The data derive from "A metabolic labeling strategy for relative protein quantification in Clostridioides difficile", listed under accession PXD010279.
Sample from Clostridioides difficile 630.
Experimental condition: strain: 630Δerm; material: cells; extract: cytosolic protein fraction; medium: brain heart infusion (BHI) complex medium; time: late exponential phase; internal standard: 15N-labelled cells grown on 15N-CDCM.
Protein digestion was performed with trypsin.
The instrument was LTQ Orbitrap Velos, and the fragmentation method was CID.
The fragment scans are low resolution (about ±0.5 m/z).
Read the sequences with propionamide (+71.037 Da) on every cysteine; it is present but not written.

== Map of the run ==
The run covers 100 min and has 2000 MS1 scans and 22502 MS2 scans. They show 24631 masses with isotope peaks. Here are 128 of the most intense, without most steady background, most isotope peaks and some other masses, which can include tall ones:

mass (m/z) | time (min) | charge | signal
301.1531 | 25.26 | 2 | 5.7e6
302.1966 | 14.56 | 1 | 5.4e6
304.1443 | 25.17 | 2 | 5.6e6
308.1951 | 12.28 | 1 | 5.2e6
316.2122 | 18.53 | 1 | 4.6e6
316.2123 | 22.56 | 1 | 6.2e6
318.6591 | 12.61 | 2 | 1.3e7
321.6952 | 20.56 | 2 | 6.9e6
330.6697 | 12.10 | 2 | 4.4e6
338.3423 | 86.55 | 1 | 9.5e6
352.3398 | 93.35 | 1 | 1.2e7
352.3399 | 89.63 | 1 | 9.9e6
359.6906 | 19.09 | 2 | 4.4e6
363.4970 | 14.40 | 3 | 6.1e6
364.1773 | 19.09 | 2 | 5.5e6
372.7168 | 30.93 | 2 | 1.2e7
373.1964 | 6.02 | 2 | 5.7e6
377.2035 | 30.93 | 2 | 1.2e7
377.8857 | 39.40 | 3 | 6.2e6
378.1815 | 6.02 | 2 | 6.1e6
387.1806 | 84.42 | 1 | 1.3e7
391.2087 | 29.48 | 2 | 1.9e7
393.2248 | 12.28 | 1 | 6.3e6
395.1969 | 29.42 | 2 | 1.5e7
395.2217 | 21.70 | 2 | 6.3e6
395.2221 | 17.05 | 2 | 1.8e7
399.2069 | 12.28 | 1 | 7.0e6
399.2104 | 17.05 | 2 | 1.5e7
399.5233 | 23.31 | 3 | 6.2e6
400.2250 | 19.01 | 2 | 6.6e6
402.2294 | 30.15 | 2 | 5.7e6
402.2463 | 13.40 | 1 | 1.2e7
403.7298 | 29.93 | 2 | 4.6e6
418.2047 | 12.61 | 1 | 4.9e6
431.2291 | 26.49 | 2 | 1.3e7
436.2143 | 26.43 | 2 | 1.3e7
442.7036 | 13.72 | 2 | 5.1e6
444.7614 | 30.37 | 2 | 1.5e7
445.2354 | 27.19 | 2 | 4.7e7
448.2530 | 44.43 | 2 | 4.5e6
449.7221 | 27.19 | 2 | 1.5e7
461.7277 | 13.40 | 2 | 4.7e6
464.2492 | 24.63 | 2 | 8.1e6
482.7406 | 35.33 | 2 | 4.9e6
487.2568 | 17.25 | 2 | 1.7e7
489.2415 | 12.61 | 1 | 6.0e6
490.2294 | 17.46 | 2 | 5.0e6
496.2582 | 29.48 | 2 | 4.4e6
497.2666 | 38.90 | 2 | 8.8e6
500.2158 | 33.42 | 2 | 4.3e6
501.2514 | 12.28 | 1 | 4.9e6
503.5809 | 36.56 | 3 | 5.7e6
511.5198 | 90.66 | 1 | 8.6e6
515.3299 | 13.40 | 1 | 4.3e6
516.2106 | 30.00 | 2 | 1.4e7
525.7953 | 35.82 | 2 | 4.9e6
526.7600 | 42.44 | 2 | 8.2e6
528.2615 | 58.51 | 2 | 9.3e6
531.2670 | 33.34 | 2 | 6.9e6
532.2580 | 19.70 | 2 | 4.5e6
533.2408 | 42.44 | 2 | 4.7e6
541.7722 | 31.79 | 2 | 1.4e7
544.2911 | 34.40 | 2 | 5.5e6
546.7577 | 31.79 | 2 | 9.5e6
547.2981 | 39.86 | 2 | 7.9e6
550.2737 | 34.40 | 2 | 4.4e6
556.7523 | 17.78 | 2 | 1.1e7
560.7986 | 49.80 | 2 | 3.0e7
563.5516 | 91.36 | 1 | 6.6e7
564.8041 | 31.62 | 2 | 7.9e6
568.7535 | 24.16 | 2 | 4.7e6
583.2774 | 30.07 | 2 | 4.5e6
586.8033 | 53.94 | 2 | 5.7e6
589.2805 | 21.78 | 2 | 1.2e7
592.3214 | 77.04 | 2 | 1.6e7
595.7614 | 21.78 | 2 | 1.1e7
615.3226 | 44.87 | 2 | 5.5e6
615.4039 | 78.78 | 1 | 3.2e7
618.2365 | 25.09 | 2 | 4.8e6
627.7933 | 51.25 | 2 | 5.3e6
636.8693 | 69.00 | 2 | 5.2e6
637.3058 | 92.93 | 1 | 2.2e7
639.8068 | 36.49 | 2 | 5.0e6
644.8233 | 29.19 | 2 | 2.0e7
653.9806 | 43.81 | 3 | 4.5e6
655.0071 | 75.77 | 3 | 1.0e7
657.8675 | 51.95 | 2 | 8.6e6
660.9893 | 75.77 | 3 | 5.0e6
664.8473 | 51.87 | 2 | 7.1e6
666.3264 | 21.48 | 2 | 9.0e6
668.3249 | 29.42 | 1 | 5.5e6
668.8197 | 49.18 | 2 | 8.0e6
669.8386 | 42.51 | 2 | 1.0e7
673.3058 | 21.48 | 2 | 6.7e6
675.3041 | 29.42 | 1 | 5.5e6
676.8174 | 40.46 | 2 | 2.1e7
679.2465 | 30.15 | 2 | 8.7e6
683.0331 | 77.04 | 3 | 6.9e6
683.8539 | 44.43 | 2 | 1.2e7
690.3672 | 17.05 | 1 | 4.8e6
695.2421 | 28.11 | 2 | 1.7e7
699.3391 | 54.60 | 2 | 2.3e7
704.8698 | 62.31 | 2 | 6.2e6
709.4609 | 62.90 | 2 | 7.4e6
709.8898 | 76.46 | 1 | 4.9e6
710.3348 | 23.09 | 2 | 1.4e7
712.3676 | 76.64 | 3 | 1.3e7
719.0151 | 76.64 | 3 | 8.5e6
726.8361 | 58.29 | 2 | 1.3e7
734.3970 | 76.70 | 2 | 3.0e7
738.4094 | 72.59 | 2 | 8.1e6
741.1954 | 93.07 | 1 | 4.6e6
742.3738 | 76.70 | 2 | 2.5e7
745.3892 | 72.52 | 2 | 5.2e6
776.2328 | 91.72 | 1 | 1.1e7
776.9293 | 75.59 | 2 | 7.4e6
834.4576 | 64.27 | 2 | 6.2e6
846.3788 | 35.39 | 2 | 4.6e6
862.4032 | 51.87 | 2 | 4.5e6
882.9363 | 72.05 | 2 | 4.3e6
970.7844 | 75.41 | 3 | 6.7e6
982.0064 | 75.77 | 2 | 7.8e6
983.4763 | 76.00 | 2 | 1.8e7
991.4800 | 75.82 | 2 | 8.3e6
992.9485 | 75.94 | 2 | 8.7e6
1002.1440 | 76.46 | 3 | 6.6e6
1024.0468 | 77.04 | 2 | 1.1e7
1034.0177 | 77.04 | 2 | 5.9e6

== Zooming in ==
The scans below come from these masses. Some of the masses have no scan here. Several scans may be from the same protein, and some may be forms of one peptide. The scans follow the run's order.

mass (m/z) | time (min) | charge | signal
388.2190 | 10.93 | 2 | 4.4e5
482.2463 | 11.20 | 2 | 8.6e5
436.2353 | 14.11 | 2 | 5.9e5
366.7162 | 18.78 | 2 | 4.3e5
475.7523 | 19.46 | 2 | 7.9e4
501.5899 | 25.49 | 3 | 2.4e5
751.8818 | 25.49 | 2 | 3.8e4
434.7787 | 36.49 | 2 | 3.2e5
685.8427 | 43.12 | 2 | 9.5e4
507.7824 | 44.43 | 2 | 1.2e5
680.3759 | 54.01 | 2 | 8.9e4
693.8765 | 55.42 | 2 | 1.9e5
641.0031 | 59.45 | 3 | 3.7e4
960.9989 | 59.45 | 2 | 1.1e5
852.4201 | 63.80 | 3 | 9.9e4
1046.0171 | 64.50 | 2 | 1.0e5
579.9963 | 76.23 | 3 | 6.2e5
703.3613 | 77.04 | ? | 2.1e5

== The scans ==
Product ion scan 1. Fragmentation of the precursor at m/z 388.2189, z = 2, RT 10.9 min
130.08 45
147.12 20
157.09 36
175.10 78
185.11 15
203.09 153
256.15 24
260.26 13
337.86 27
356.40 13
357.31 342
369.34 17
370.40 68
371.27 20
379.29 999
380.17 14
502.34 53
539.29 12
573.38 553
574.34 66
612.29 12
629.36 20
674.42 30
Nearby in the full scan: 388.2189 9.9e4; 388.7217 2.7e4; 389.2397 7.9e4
Best candidate: TTANQIK
Confidence: near certain
Fragment annotation:
ion	m/z
y1-NH3	130.08
y1	147.12
a2	175.10
b2-H2O	185.11
b2	203.09
b3-H2O	256.15
y2	260.26
y6++	337.86
precursor-H2O++	379.29
y4	502.34
y5	573.38
y5 M+1	574.34
b6-NH3	612.29
b6	629.36
y6	674.42

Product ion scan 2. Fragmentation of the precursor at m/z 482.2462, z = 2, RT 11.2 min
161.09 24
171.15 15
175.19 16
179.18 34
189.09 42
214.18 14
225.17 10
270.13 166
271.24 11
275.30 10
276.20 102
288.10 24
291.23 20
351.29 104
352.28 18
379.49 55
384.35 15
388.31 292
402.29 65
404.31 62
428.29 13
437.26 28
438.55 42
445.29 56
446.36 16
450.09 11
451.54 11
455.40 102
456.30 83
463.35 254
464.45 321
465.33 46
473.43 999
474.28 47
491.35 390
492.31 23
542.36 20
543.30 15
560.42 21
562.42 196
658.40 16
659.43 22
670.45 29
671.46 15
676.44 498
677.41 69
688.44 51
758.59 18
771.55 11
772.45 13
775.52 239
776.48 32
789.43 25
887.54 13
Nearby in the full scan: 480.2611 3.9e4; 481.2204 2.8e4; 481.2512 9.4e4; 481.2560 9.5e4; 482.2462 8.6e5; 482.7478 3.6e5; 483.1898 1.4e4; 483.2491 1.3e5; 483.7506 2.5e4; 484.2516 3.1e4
Best candidate: STVNASQTR
Confidence: near certain
Fragment annotation:
ion	m/z
a2	161.09
y1	175.19
b2	189.09
b3-H2O	270.13
y2	276.20
b3	288.10
y7++	388.31
b4	402.29
y3	404.31
a5	445.29
b5-H2O	455.40
precursor-H2O++	473.43
y4	491.35
y4 M+1	492.31
b6	560.42
y5	562.42
y6-NH3	659.43
b7-H2O	670.45
y6	676.44
y6 M+1	677.41
b7	688.44
y7	775.52
y7 M+1	776.48
b8	789.43

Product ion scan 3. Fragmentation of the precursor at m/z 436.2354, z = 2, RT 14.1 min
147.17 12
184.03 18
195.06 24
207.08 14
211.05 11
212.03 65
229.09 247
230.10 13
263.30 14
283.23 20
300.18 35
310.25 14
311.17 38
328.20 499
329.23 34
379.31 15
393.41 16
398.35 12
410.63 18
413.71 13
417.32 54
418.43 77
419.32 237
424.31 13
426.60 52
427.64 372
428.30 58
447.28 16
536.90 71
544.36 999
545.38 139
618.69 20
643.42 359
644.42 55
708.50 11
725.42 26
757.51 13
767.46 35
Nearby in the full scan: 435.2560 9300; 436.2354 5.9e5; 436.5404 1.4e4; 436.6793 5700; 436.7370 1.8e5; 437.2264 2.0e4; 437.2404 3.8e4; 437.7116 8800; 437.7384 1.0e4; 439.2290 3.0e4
Best candidate: NNVPNSVK
Confidence: near certain
Fragment annotation:
ion	m/z
y1	147.17
b2-NH3	212.03
b2	229.09
a3	300.18
b3-NH3	311.17
b3	328.20
precursor-H2O++	427.64
y5	544.36
y5 M+1	545.38
y6	643.42
y6 M+1	644.42
b7	725.42

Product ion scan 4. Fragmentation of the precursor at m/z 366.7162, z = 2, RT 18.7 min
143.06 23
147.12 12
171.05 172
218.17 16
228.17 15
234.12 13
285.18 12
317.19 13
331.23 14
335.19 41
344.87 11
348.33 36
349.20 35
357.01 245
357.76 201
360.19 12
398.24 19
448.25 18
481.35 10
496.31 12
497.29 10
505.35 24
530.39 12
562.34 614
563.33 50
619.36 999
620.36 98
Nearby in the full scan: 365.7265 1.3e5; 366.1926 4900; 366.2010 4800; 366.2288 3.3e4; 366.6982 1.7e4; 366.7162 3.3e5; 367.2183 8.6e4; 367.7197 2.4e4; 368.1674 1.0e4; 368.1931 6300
Best candidate: IGGGLTSK
Confidence: near certain
Fragment annotation:
ion	m/z
a2	143.06
y1	147.12
b2	171.05
b4	285.18
y3	335.19
precursor-H2O++	357.76
y5	505.35
y6	562.34
y6 M+1	563.33
y7	619.36
y7 M+1	620.36

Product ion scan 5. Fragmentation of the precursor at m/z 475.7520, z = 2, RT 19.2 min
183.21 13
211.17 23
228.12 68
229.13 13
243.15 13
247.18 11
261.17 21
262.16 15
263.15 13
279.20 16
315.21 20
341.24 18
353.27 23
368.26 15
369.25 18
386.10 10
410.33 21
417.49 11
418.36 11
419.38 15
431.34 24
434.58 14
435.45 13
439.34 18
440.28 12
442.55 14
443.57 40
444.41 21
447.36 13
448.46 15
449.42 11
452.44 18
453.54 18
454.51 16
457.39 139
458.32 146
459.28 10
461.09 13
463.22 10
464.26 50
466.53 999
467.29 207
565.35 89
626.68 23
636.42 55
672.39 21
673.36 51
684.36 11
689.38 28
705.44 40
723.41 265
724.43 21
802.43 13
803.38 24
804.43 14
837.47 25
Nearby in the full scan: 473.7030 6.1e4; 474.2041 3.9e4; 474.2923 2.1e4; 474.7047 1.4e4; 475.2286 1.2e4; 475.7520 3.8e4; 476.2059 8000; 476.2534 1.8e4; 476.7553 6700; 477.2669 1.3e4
Best candidate: LNSATGLM[Oxidation]K
Confidence: near certain
Fragment annotation:
ion	m/z
b2-NH3	211.17
b2	228.12
y7-H2O++	353.27
y8-H2O++	410.33
y4	464.26
precursor-H2O++	466.53
y5	565.35
y6	636.42
y7-H2O	705.44
y7	723.41
y7 M+1	724.43
y8	837.47

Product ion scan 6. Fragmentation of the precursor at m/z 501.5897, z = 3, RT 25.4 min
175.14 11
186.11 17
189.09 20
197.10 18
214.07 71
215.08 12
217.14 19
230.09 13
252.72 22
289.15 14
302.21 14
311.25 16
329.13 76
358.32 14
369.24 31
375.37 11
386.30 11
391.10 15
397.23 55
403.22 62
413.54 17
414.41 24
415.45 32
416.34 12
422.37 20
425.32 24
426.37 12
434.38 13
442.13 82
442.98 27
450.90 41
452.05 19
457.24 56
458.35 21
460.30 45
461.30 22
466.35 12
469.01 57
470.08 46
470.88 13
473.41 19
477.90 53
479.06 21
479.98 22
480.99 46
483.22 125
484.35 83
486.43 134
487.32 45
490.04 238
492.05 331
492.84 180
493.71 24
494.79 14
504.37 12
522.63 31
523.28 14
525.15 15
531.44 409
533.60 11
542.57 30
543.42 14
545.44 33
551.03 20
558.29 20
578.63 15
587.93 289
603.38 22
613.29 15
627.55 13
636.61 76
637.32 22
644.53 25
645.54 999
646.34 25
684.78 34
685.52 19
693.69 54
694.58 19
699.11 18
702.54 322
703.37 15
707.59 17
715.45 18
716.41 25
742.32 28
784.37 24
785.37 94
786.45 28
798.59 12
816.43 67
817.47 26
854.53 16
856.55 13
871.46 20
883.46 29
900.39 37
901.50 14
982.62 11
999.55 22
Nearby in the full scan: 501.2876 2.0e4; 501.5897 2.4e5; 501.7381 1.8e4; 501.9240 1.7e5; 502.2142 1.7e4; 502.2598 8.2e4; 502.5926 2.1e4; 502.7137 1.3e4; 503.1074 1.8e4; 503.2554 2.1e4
Best candidate: VNDITKDNVTNNR
Confidence: near certain
Fragment annotation:
ion	m/z
b2	214.07
b3	329.13
y3	403.22
b4	442.13
b4 M+1	442.98
b8++	450.90
y9++	531.44
y10++	587.93
y5	603.38
y11++	645.54
y12++	702.54
b8	900.39
b8 M+1	901.50
b9	999.55

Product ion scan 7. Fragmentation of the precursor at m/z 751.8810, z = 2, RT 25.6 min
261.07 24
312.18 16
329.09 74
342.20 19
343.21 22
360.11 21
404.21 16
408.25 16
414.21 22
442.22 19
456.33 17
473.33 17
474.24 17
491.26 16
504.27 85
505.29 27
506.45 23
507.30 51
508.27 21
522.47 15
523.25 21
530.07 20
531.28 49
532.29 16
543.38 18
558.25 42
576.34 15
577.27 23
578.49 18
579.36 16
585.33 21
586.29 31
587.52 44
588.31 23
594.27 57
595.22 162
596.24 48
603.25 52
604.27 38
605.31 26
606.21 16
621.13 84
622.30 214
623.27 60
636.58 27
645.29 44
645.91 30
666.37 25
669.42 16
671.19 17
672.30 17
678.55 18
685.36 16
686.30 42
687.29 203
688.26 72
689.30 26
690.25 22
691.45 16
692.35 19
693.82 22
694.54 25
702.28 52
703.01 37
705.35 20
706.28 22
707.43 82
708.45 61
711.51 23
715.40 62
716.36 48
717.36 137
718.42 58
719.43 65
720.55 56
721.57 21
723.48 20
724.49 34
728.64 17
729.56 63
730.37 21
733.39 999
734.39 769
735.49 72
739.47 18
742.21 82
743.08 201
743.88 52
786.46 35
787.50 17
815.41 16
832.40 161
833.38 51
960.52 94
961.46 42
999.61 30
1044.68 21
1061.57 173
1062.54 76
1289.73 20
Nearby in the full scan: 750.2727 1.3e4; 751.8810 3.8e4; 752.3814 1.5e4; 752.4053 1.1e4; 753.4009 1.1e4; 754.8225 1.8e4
The same neutral mass as scan 6, at another charge and at about the same time. Shared peaks include that scan's b3, b9, y5, y9++ and y11++.
Best candidate: VNDITKDNVTNNR
Confidence: near certain
Fragment annotation:
ion	m/z
b3	329.09
a4	414.21
y4	504.27
y4 M+1	505.29
y9++	531.28
y5-H2O	585.33
y5-NH3	586.29
y5	603.25
y11++	645.29
y6	717.36
y6 M+1	718.42
precursor-H2O++	743.08
b7	786.46
b7 M+1	787.50
y7	832.40
y7 M+1	833.38
y8	960.52
y8 M+1	961.46
b9	999.61
y9	1061.57
y9 M+1	1062.54

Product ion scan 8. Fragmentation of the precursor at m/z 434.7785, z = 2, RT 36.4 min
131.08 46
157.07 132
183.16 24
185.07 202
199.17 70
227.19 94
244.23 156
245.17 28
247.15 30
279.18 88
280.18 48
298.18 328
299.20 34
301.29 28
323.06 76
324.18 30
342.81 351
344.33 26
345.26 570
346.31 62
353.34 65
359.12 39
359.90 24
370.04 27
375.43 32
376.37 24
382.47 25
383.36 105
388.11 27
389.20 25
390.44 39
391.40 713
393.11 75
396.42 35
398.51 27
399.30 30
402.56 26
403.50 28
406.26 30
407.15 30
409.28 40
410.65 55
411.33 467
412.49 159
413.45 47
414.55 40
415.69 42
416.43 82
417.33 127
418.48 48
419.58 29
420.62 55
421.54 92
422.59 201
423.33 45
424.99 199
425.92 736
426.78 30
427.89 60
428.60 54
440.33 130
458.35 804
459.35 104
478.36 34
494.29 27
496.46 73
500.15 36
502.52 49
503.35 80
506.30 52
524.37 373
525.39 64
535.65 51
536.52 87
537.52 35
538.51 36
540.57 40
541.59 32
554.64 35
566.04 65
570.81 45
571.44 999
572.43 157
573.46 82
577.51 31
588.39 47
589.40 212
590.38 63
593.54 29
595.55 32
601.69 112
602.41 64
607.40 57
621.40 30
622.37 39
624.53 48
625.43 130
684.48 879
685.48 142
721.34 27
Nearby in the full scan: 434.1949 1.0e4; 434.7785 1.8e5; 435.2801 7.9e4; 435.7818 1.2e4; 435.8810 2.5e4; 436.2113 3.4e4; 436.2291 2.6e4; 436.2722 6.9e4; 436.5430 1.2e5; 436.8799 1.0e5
Best candidate: SPILITPK
Confidence: near certain
Fragment annotation:
ion	m/z
a2	157.07
b2	185.07
y2-NH3	227.19
y2	244.23
b3	298.18
y6++	342.81
y3	345.26
y7++	391.40
b4	411.33
b4 M+1	412.49
precursor-H2O++	425.92
y4-H2O	440.33
y4	458.35
y4 M+1	459.35
b5	524.37
b5 M+1	525.39
y5	571.44
y5 M+1	572.43
b6-H2O	607.40
b6	625.43
y6	684.48
y6 M+1	685.48

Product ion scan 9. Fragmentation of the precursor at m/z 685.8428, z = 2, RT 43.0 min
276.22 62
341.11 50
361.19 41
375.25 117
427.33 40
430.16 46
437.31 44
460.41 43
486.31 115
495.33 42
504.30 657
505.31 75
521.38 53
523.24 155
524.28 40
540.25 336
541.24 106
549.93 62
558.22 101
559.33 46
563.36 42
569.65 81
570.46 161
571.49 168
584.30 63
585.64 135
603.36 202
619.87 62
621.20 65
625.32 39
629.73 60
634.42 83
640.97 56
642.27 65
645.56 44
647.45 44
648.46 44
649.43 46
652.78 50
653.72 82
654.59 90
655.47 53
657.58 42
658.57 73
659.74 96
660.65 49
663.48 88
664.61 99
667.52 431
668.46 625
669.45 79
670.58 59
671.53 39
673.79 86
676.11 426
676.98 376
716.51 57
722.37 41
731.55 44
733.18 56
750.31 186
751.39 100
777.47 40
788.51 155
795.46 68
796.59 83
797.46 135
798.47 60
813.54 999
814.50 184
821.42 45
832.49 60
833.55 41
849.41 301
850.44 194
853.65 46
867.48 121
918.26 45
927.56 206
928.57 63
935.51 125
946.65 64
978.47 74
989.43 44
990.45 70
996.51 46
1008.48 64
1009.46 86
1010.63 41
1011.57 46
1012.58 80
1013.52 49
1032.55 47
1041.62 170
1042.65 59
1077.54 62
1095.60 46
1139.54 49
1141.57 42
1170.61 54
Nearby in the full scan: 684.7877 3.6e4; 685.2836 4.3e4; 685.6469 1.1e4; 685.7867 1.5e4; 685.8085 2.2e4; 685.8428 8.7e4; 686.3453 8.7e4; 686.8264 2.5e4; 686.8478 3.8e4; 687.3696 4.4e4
Best candidate: EAENNPLVEVEK
Confidence: near certain
Fragment annotation:
ion	m/z
y2	276.22
y3	375.25
y4-H2O	486.31
y4	504.30
y4 M+1	505.31
b5-H2O	540.25
b5	558.22
b5 M+1	559.33
y5	603.36
y6	716.51
b7-H2O	750.31
y7-H2O	795.46
y7	813.54
y7 M+1	814.50
b8-H2O	849.41
b8	867.48
y8	927.56
y8 M+1	928.57
b9-H2O	978.47
b9	996.51
y9	1041.62
y9 M+1	1042.65
b10-H2O	1077.54
b10	1095.60
y10	1170.61

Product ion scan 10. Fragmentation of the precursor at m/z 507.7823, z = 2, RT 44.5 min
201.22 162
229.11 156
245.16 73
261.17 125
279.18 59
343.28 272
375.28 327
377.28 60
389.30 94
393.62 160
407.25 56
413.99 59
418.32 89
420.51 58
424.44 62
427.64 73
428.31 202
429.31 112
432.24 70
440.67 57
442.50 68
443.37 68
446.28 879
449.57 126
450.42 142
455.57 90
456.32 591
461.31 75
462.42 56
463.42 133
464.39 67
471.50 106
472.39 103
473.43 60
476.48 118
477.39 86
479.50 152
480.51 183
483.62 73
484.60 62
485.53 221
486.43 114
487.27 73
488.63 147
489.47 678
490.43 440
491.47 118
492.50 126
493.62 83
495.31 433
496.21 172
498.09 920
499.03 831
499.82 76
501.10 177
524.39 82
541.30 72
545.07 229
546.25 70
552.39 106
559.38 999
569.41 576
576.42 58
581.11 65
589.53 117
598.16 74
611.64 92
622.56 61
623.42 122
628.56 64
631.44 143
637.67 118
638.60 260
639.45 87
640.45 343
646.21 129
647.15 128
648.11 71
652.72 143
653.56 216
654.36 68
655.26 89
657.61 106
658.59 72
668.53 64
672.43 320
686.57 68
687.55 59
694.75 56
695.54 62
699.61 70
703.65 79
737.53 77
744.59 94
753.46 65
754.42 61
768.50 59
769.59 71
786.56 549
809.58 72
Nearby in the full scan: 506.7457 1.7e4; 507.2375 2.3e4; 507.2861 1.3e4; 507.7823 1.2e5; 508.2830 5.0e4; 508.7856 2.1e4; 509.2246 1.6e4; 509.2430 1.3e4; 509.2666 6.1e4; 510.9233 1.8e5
Best candidate: DLNLIANNK
Confidence: near certain
Fragment annotation:
ion	m/z
a2	201.22
b2	229.11
y2	261.17
b3	343.28
y3	375.28
a4 or y4-H2O	428.31
y4	446.28
y8++	450.42
b4	456.32
b5-NH3	552.39
y5	559.38
b5	569.41
b6-NH3	623.42
b6	640.45
y6	672.43
b7-NH3	737.53
y7	786.56

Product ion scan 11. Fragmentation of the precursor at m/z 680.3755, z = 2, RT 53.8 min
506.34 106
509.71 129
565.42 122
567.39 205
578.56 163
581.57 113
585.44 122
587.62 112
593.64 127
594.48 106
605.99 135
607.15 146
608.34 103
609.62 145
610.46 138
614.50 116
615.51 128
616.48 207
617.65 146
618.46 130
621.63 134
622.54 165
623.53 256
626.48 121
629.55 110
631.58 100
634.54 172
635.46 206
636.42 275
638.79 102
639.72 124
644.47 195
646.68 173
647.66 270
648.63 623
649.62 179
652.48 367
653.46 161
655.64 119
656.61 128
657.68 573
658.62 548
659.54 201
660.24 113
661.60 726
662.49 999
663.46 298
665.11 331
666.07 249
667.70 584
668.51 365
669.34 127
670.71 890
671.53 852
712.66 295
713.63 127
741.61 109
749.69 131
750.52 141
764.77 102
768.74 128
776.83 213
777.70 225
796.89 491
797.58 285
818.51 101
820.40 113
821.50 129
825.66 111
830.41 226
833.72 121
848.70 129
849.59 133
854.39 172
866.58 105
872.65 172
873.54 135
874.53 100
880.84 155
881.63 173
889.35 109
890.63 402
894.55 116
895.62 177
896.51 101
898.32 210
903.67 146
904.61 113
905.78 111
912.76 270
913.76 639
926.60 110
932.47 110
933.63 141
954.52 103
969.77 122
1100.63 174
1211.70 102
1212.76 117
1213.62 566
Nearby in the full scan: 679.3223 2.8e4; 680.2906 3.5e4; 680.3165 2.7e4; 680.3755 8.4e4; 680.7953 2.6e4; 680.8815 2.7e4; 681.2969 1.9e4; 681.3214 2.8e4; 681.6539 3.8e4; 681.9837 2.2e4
Best candidate: unknown

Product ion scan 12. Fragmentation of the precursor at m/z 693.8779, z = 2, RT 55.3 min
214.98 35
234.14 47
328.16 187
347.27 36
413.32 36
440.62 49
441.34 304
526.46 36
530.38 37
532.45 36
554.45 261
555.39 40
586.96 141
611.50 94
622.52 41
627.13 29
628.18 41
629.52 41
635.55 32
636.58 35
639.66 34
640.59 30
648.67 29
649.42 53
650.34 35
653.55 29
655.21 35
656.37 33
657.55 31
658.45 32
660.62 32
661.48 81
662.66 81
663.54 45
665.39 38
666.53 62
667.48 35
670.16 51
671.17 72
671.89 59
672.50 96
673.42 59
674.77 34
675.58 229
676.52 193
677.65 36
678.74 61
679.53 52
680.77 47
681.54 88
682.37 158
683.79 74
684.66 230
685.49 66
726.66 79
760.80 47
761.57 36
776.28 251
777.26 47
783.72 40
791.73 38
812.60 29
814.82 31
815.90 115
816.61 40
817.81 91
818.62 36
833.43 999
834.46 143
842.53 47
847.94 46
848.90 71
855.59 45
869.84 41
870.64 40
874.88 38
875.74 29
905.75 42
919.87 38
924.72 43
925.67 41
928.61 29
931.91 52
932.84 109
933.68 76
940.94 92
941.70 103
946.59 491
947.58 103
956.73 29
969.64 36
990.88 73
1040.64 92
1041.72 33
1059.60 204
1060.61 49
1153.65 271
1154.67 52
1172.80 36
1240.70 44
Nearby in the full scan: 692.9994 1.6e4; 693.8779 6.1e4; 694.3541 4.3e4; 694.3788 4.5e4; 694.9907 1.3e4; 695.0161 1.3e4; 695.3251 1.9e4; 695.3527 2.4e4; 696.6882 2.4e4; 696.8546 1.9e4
Best candidate: DVIIIGDENAISK
Confidence: near certain
Fragment annotation:
ion	m/z
y2	234.14
b3	328.16
y3	347.27
a4	413.32
b4	441.34
a5	526.46
y5	532.45
b5	554.45
b5 M+1	555.39
y11++	586.96
b6	611.50
y6	661.48
y8	833.43
y8 M+1	834.46
b8	855.59
y9-H2O	928.61
y9	946.59
y9 M+1	947.58
b9	969.64
b10	1040.64
y10	1059.60
y10 M+1	1060.61
b11	1153.65
y11	1172.80
b12	1240.70

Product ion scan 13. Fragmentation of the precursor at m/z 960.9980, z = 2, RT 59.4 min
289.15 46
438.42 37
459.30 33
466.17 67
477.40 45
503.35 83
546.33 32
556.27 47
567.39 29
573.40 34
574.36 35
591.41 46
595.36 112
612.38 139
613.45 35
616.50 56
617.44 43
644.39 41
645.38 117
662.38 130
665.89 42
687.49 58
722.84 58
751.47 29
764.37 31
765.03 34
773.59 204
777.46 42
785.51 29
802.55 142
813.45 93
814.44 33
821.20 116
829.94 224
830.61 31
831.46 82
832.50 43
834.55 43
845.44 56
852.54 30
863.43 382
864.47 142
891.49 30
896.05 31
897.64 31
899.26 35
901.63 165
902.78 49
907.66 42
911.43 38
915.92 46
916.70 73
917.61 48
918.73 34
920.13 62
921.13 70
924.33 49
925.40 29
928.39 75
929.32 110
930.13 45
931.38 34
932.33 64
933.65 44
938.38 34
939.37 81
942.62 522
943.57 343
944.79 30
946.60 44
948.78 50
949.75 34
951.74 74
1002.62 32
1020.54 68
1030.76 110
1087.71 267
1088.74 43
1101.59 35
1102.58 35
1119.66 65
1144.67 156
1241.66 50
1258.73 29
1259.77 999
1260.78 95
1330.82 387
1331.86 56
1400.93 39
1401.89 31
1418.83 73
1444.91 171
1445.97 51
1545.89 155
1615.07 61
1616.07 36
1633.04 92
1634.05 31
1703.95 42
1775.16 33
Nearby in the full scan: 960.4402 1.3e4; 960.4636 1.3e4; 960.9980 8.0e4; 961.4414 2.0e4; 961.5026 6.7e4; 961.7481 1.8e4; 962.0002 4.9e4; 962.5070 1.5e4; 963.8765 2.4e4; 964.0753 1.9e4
Best candidate: VYITNAN[Deamidated]GGEVDALTIAAK
Confidence: near certain
Fragment annotation:
ion	m/z
y3	289.15
b4-H2O	459.30
b4	477.40
y5	503.35
b5-H2O	573.40
b5-NH3	574.36
b5	591.41
y6	616.50
b6-H2O	644.39
b6-NH3	645.38
b6	662.38
y7	687.49
y16++	773.59
b7	777.46
y8-NH3	785.51
y8	802.55
y17-H2O++	821.20
y17++	829.94
b8	834.55
b9	891.49
y9	901.63
y9 M+1	902.78
b10-H2O	1002.62
b10	1020.54
y10	1030.76
y11	1087.71
y11 M+1	1088.74
b11-H2O	1101.59
b11	1119.66
y12	1144.67
y13-H2O	1241.66
y13	1259.77
y13 M+1	1260.78
y14	1330.82
y14 M+1	1331.86
b14	1418.83
y15	1444.91
y15 M+1	1445.97
y16	1545.89
b16	1633.04
b16 M+1	1634.05
b17	1703.95

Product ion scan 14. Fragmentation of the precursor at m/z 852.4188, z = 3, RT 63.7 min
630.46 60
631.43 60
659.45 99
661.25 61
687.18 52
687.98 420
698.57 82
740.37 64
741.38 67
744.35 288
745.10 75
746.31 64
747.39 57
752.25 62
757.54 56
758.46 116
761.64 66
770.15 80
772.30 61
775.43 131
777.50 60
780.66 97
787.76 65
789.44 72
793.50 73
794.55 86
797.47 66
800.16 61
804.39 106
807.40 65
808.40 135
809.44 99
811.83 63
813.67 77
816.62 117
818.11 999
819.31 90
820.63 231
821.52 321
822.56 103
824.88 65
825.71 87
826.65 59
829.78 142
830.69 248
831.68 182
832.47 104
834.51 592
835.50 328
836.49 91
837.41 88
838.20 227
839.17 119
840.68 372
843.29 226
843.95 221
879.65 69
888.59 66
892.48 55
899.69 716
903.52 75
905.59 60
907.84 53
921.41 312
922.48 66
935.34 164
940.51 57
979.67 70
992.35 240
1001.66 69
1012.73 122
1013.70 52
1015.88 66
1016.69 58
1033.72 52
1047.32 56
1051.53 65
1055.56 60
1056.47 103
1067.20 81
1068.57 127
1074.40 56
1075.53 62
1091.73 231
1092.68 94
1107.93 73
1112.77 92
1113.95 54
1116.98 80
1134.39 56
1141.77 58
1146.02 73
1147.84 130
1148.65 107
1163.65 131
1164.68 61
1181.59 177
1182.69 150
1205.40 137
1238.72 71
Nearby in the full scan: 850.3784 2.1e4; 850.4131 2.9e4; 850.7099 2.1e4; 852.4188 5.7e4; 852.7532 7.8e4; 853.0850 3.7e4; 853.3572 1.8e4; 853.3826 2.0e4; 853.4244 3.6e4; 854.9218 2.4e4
Best candidate: SEDLQNAYFIGGPQM[Oxidation]ISTNVINK
Confidence: near certain
Fragment annotation:
ion	m/z
y12++	659.45
y13++	687.98
b7-H2O	740.37
y14++	744.35
y7-NH3 or b7	758.46
y7	775.43
y15++	818.11
b15++	834.51
y8	888.59
y16++	899.69
b8	921.41
b8 M+1	922.48
y17++	935.34
y18++	992.35
b9	1068.57
b20++	1091.73
y20++	1112.77
y10	1163.65
y10 M+1	1164.68
b10	1181.59
b10 M+1	1182.69

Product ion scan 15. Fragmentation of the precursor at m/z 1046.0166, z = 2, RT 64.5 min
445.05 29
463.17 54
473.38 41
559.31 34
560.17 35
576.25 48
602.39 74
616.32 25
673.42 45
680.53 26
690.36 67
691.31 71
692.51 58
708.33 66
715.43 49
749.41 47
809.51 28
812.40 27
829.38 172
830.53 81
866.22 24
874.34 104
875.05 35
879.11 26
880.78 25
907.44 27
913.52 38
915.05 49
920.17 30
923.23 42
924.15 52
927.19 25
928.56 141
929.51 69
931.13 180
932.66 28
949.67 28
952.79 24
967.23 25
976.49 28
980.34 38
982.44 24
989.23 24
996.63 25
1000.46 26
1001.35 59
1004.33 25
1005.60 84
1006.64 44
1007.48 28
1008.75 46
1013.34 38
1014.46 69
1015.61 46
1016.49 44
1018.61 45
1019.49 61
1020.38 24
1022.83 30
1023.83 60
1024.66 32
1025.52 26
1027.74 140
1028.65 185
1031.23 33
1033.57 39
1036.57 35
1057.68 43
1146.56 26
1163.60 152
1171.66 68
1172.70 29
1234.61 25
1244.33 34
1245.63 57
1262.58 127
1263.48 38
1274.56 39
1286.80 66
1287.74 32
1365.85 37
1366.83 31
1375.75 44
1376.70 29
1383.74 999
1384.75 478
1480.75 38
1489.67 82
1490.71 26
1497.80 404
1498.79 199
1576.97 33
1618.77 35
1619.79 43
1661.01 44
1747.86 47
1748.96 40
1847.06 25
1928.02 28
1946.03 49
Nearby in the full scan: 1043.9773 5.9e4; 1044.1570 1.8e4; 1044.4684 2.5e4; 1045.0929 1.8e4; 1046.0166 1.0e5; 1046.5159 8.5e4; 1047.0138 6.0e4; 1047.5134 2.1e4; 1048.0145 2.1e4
Best candidate: TEISYNPDNEVNLENLVK
Confidence: near certain
Fragment annotation:
ion	m/z
y4	473.38
b5-H2O	576.25
y5	602.39
b6-H2O	690.36
b6-NH3	691.31
b6	708.33
y6	715.43
y13++	749.41
y7	829.38
y7 M+1	830.53
y15++	874.34
y8	928.56
y8 M+1	929.51
y16++	931.13
y9	1057.68
b10-NH3	1146.56
b10	1163.60
y10	1171.66
y10 M+1	1172.70
a11	1234.61
b11-NH3	1245.63
b11	1262.58
b11 M+1	1263.48
y12	1383.74
y12 M+1	1384.75
y13-NH3	1480.75
b13	1489.67
b13 M+1	1490.71
y13	1497.80
y13 M+1	1498.79
b14	1618.77
b14 M+1	1619.79
y15	1747.86
y15 M+1	1748.96

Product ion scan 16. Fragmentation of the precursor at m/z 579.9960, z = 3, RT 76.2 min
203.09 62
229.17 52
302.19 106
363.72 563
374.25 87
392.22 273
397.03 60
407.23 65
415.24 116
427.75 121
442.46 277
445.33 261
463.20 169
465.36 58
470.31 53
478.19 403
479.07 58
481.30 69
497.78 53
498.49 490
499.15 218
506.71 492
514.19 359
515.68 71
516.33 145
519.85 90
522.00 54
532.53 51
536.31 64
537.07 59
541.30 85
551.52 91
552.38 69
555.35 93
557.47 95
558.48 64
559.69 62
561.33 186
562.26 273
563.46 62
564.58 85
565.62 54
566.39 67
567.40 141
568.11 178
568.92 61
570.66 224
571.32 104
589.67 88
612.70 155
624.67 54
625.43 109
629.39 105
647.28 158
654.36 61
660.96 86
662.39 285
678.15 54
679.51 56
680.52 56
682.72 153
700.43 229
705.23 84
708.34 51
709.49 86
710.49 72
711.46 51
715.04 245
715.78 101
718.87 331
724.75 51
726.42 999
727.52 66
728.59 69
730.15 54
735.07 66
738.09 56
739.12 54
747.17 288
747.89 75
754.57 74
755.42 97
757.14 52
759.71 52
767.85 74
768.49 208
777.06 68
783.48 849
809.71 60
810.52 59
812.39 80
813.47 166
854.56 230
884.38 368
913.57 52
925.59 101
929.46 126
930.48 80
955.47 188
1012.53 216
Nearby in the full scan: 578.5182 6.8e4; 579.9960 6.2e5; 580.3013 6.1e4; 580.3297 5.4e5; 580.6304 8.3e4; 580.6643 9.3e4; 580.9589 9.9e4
Best candidate: SDVLVDALAAGPLAANLK
Confidence: near certain
Fragment annotation:
ion	m/z
b2	203.09
b3	302.19
y7++	363.72
y3	374.25
y8++	392.22
b4	415.24
y9++	427.75
y4	445.33
y10++	463.20
b10++	478.19
b11++	506.71
b5	514.19
y5	516.33
y11++	519.85
y12++ or b12++	555.35
y6	629.39
b14++	647.28
y14++	662.39
b7	700.43
y15++	718.87
y7	726.42
y7 M+1	727.52
y16++	768.49
y8	783.48
b8	813.47
y9	854.56
b9	884.38
y10	925.59
b10	955.47
b11	1012.53

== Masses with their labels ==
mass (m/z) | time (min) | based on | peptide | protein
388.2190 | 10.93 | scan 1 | TTANQIK | cwp16
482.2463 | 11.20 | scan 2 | STVNASQTR | cwp16
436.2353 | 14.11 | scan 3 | NNVPNSVK | cwp16
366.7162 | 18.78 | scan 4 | IGGGLTSK | cwp16
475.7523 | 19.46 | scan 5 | LNSATGLM[Oxidation]K | rpoN
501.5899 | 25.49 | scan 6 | VNDITKDNVTNNR | cwp16
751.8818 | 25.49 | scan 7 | VNDITKDNVTNNR | cwp16
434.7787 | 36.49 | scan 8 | SPILITPK | cwp16
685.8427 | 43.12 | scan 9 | EAENNPLVEVEK | rpoN
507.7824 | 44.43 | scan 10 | DLNLIANNK | rpoN
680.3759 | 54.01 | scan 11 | not assigned | -
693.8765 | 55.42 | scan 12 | DVIIIGDENAISK | cwp16
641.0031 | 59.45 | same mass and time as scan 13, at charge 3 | VYITNAN[Deamidated]GGEVDALTIAAK | cwp16
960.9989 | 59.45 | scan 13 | VYITNAN[Deamidated]GGEVDALTIAAK | cwp16
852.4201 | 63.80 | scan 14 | SEDLQNAYFIGGPQM[Oxidation]ISTNVINK | cwp16
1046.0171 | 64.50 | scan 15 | TEISYNPDNEVNLENLVK | rpoN
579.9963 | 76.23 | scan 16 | SDVLVDALAAGPLAANLK | cwp16
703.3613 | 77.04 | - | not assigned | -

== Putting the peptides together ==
- Scans 1, 2, 3, 4, 6, 7, 8, 12, 13, 14 and 16: 10 peptides of N-acetylmuramoyl-L-alanine amidase,autolysin cwp16 (cwp16, Q18AN5). These scans cover residues 224-231, 241-269, 295-313, 339-374, 405-430 and 452-459 of its 672 residues.
- Scans 5, 9, 10 and 15: 4 peptides of RNA polymerase sigma-54 factor (rpoN, Q181U0). These scans cover residues 42-53, 75-92, 194-202 and 295-303 of its 448 residues.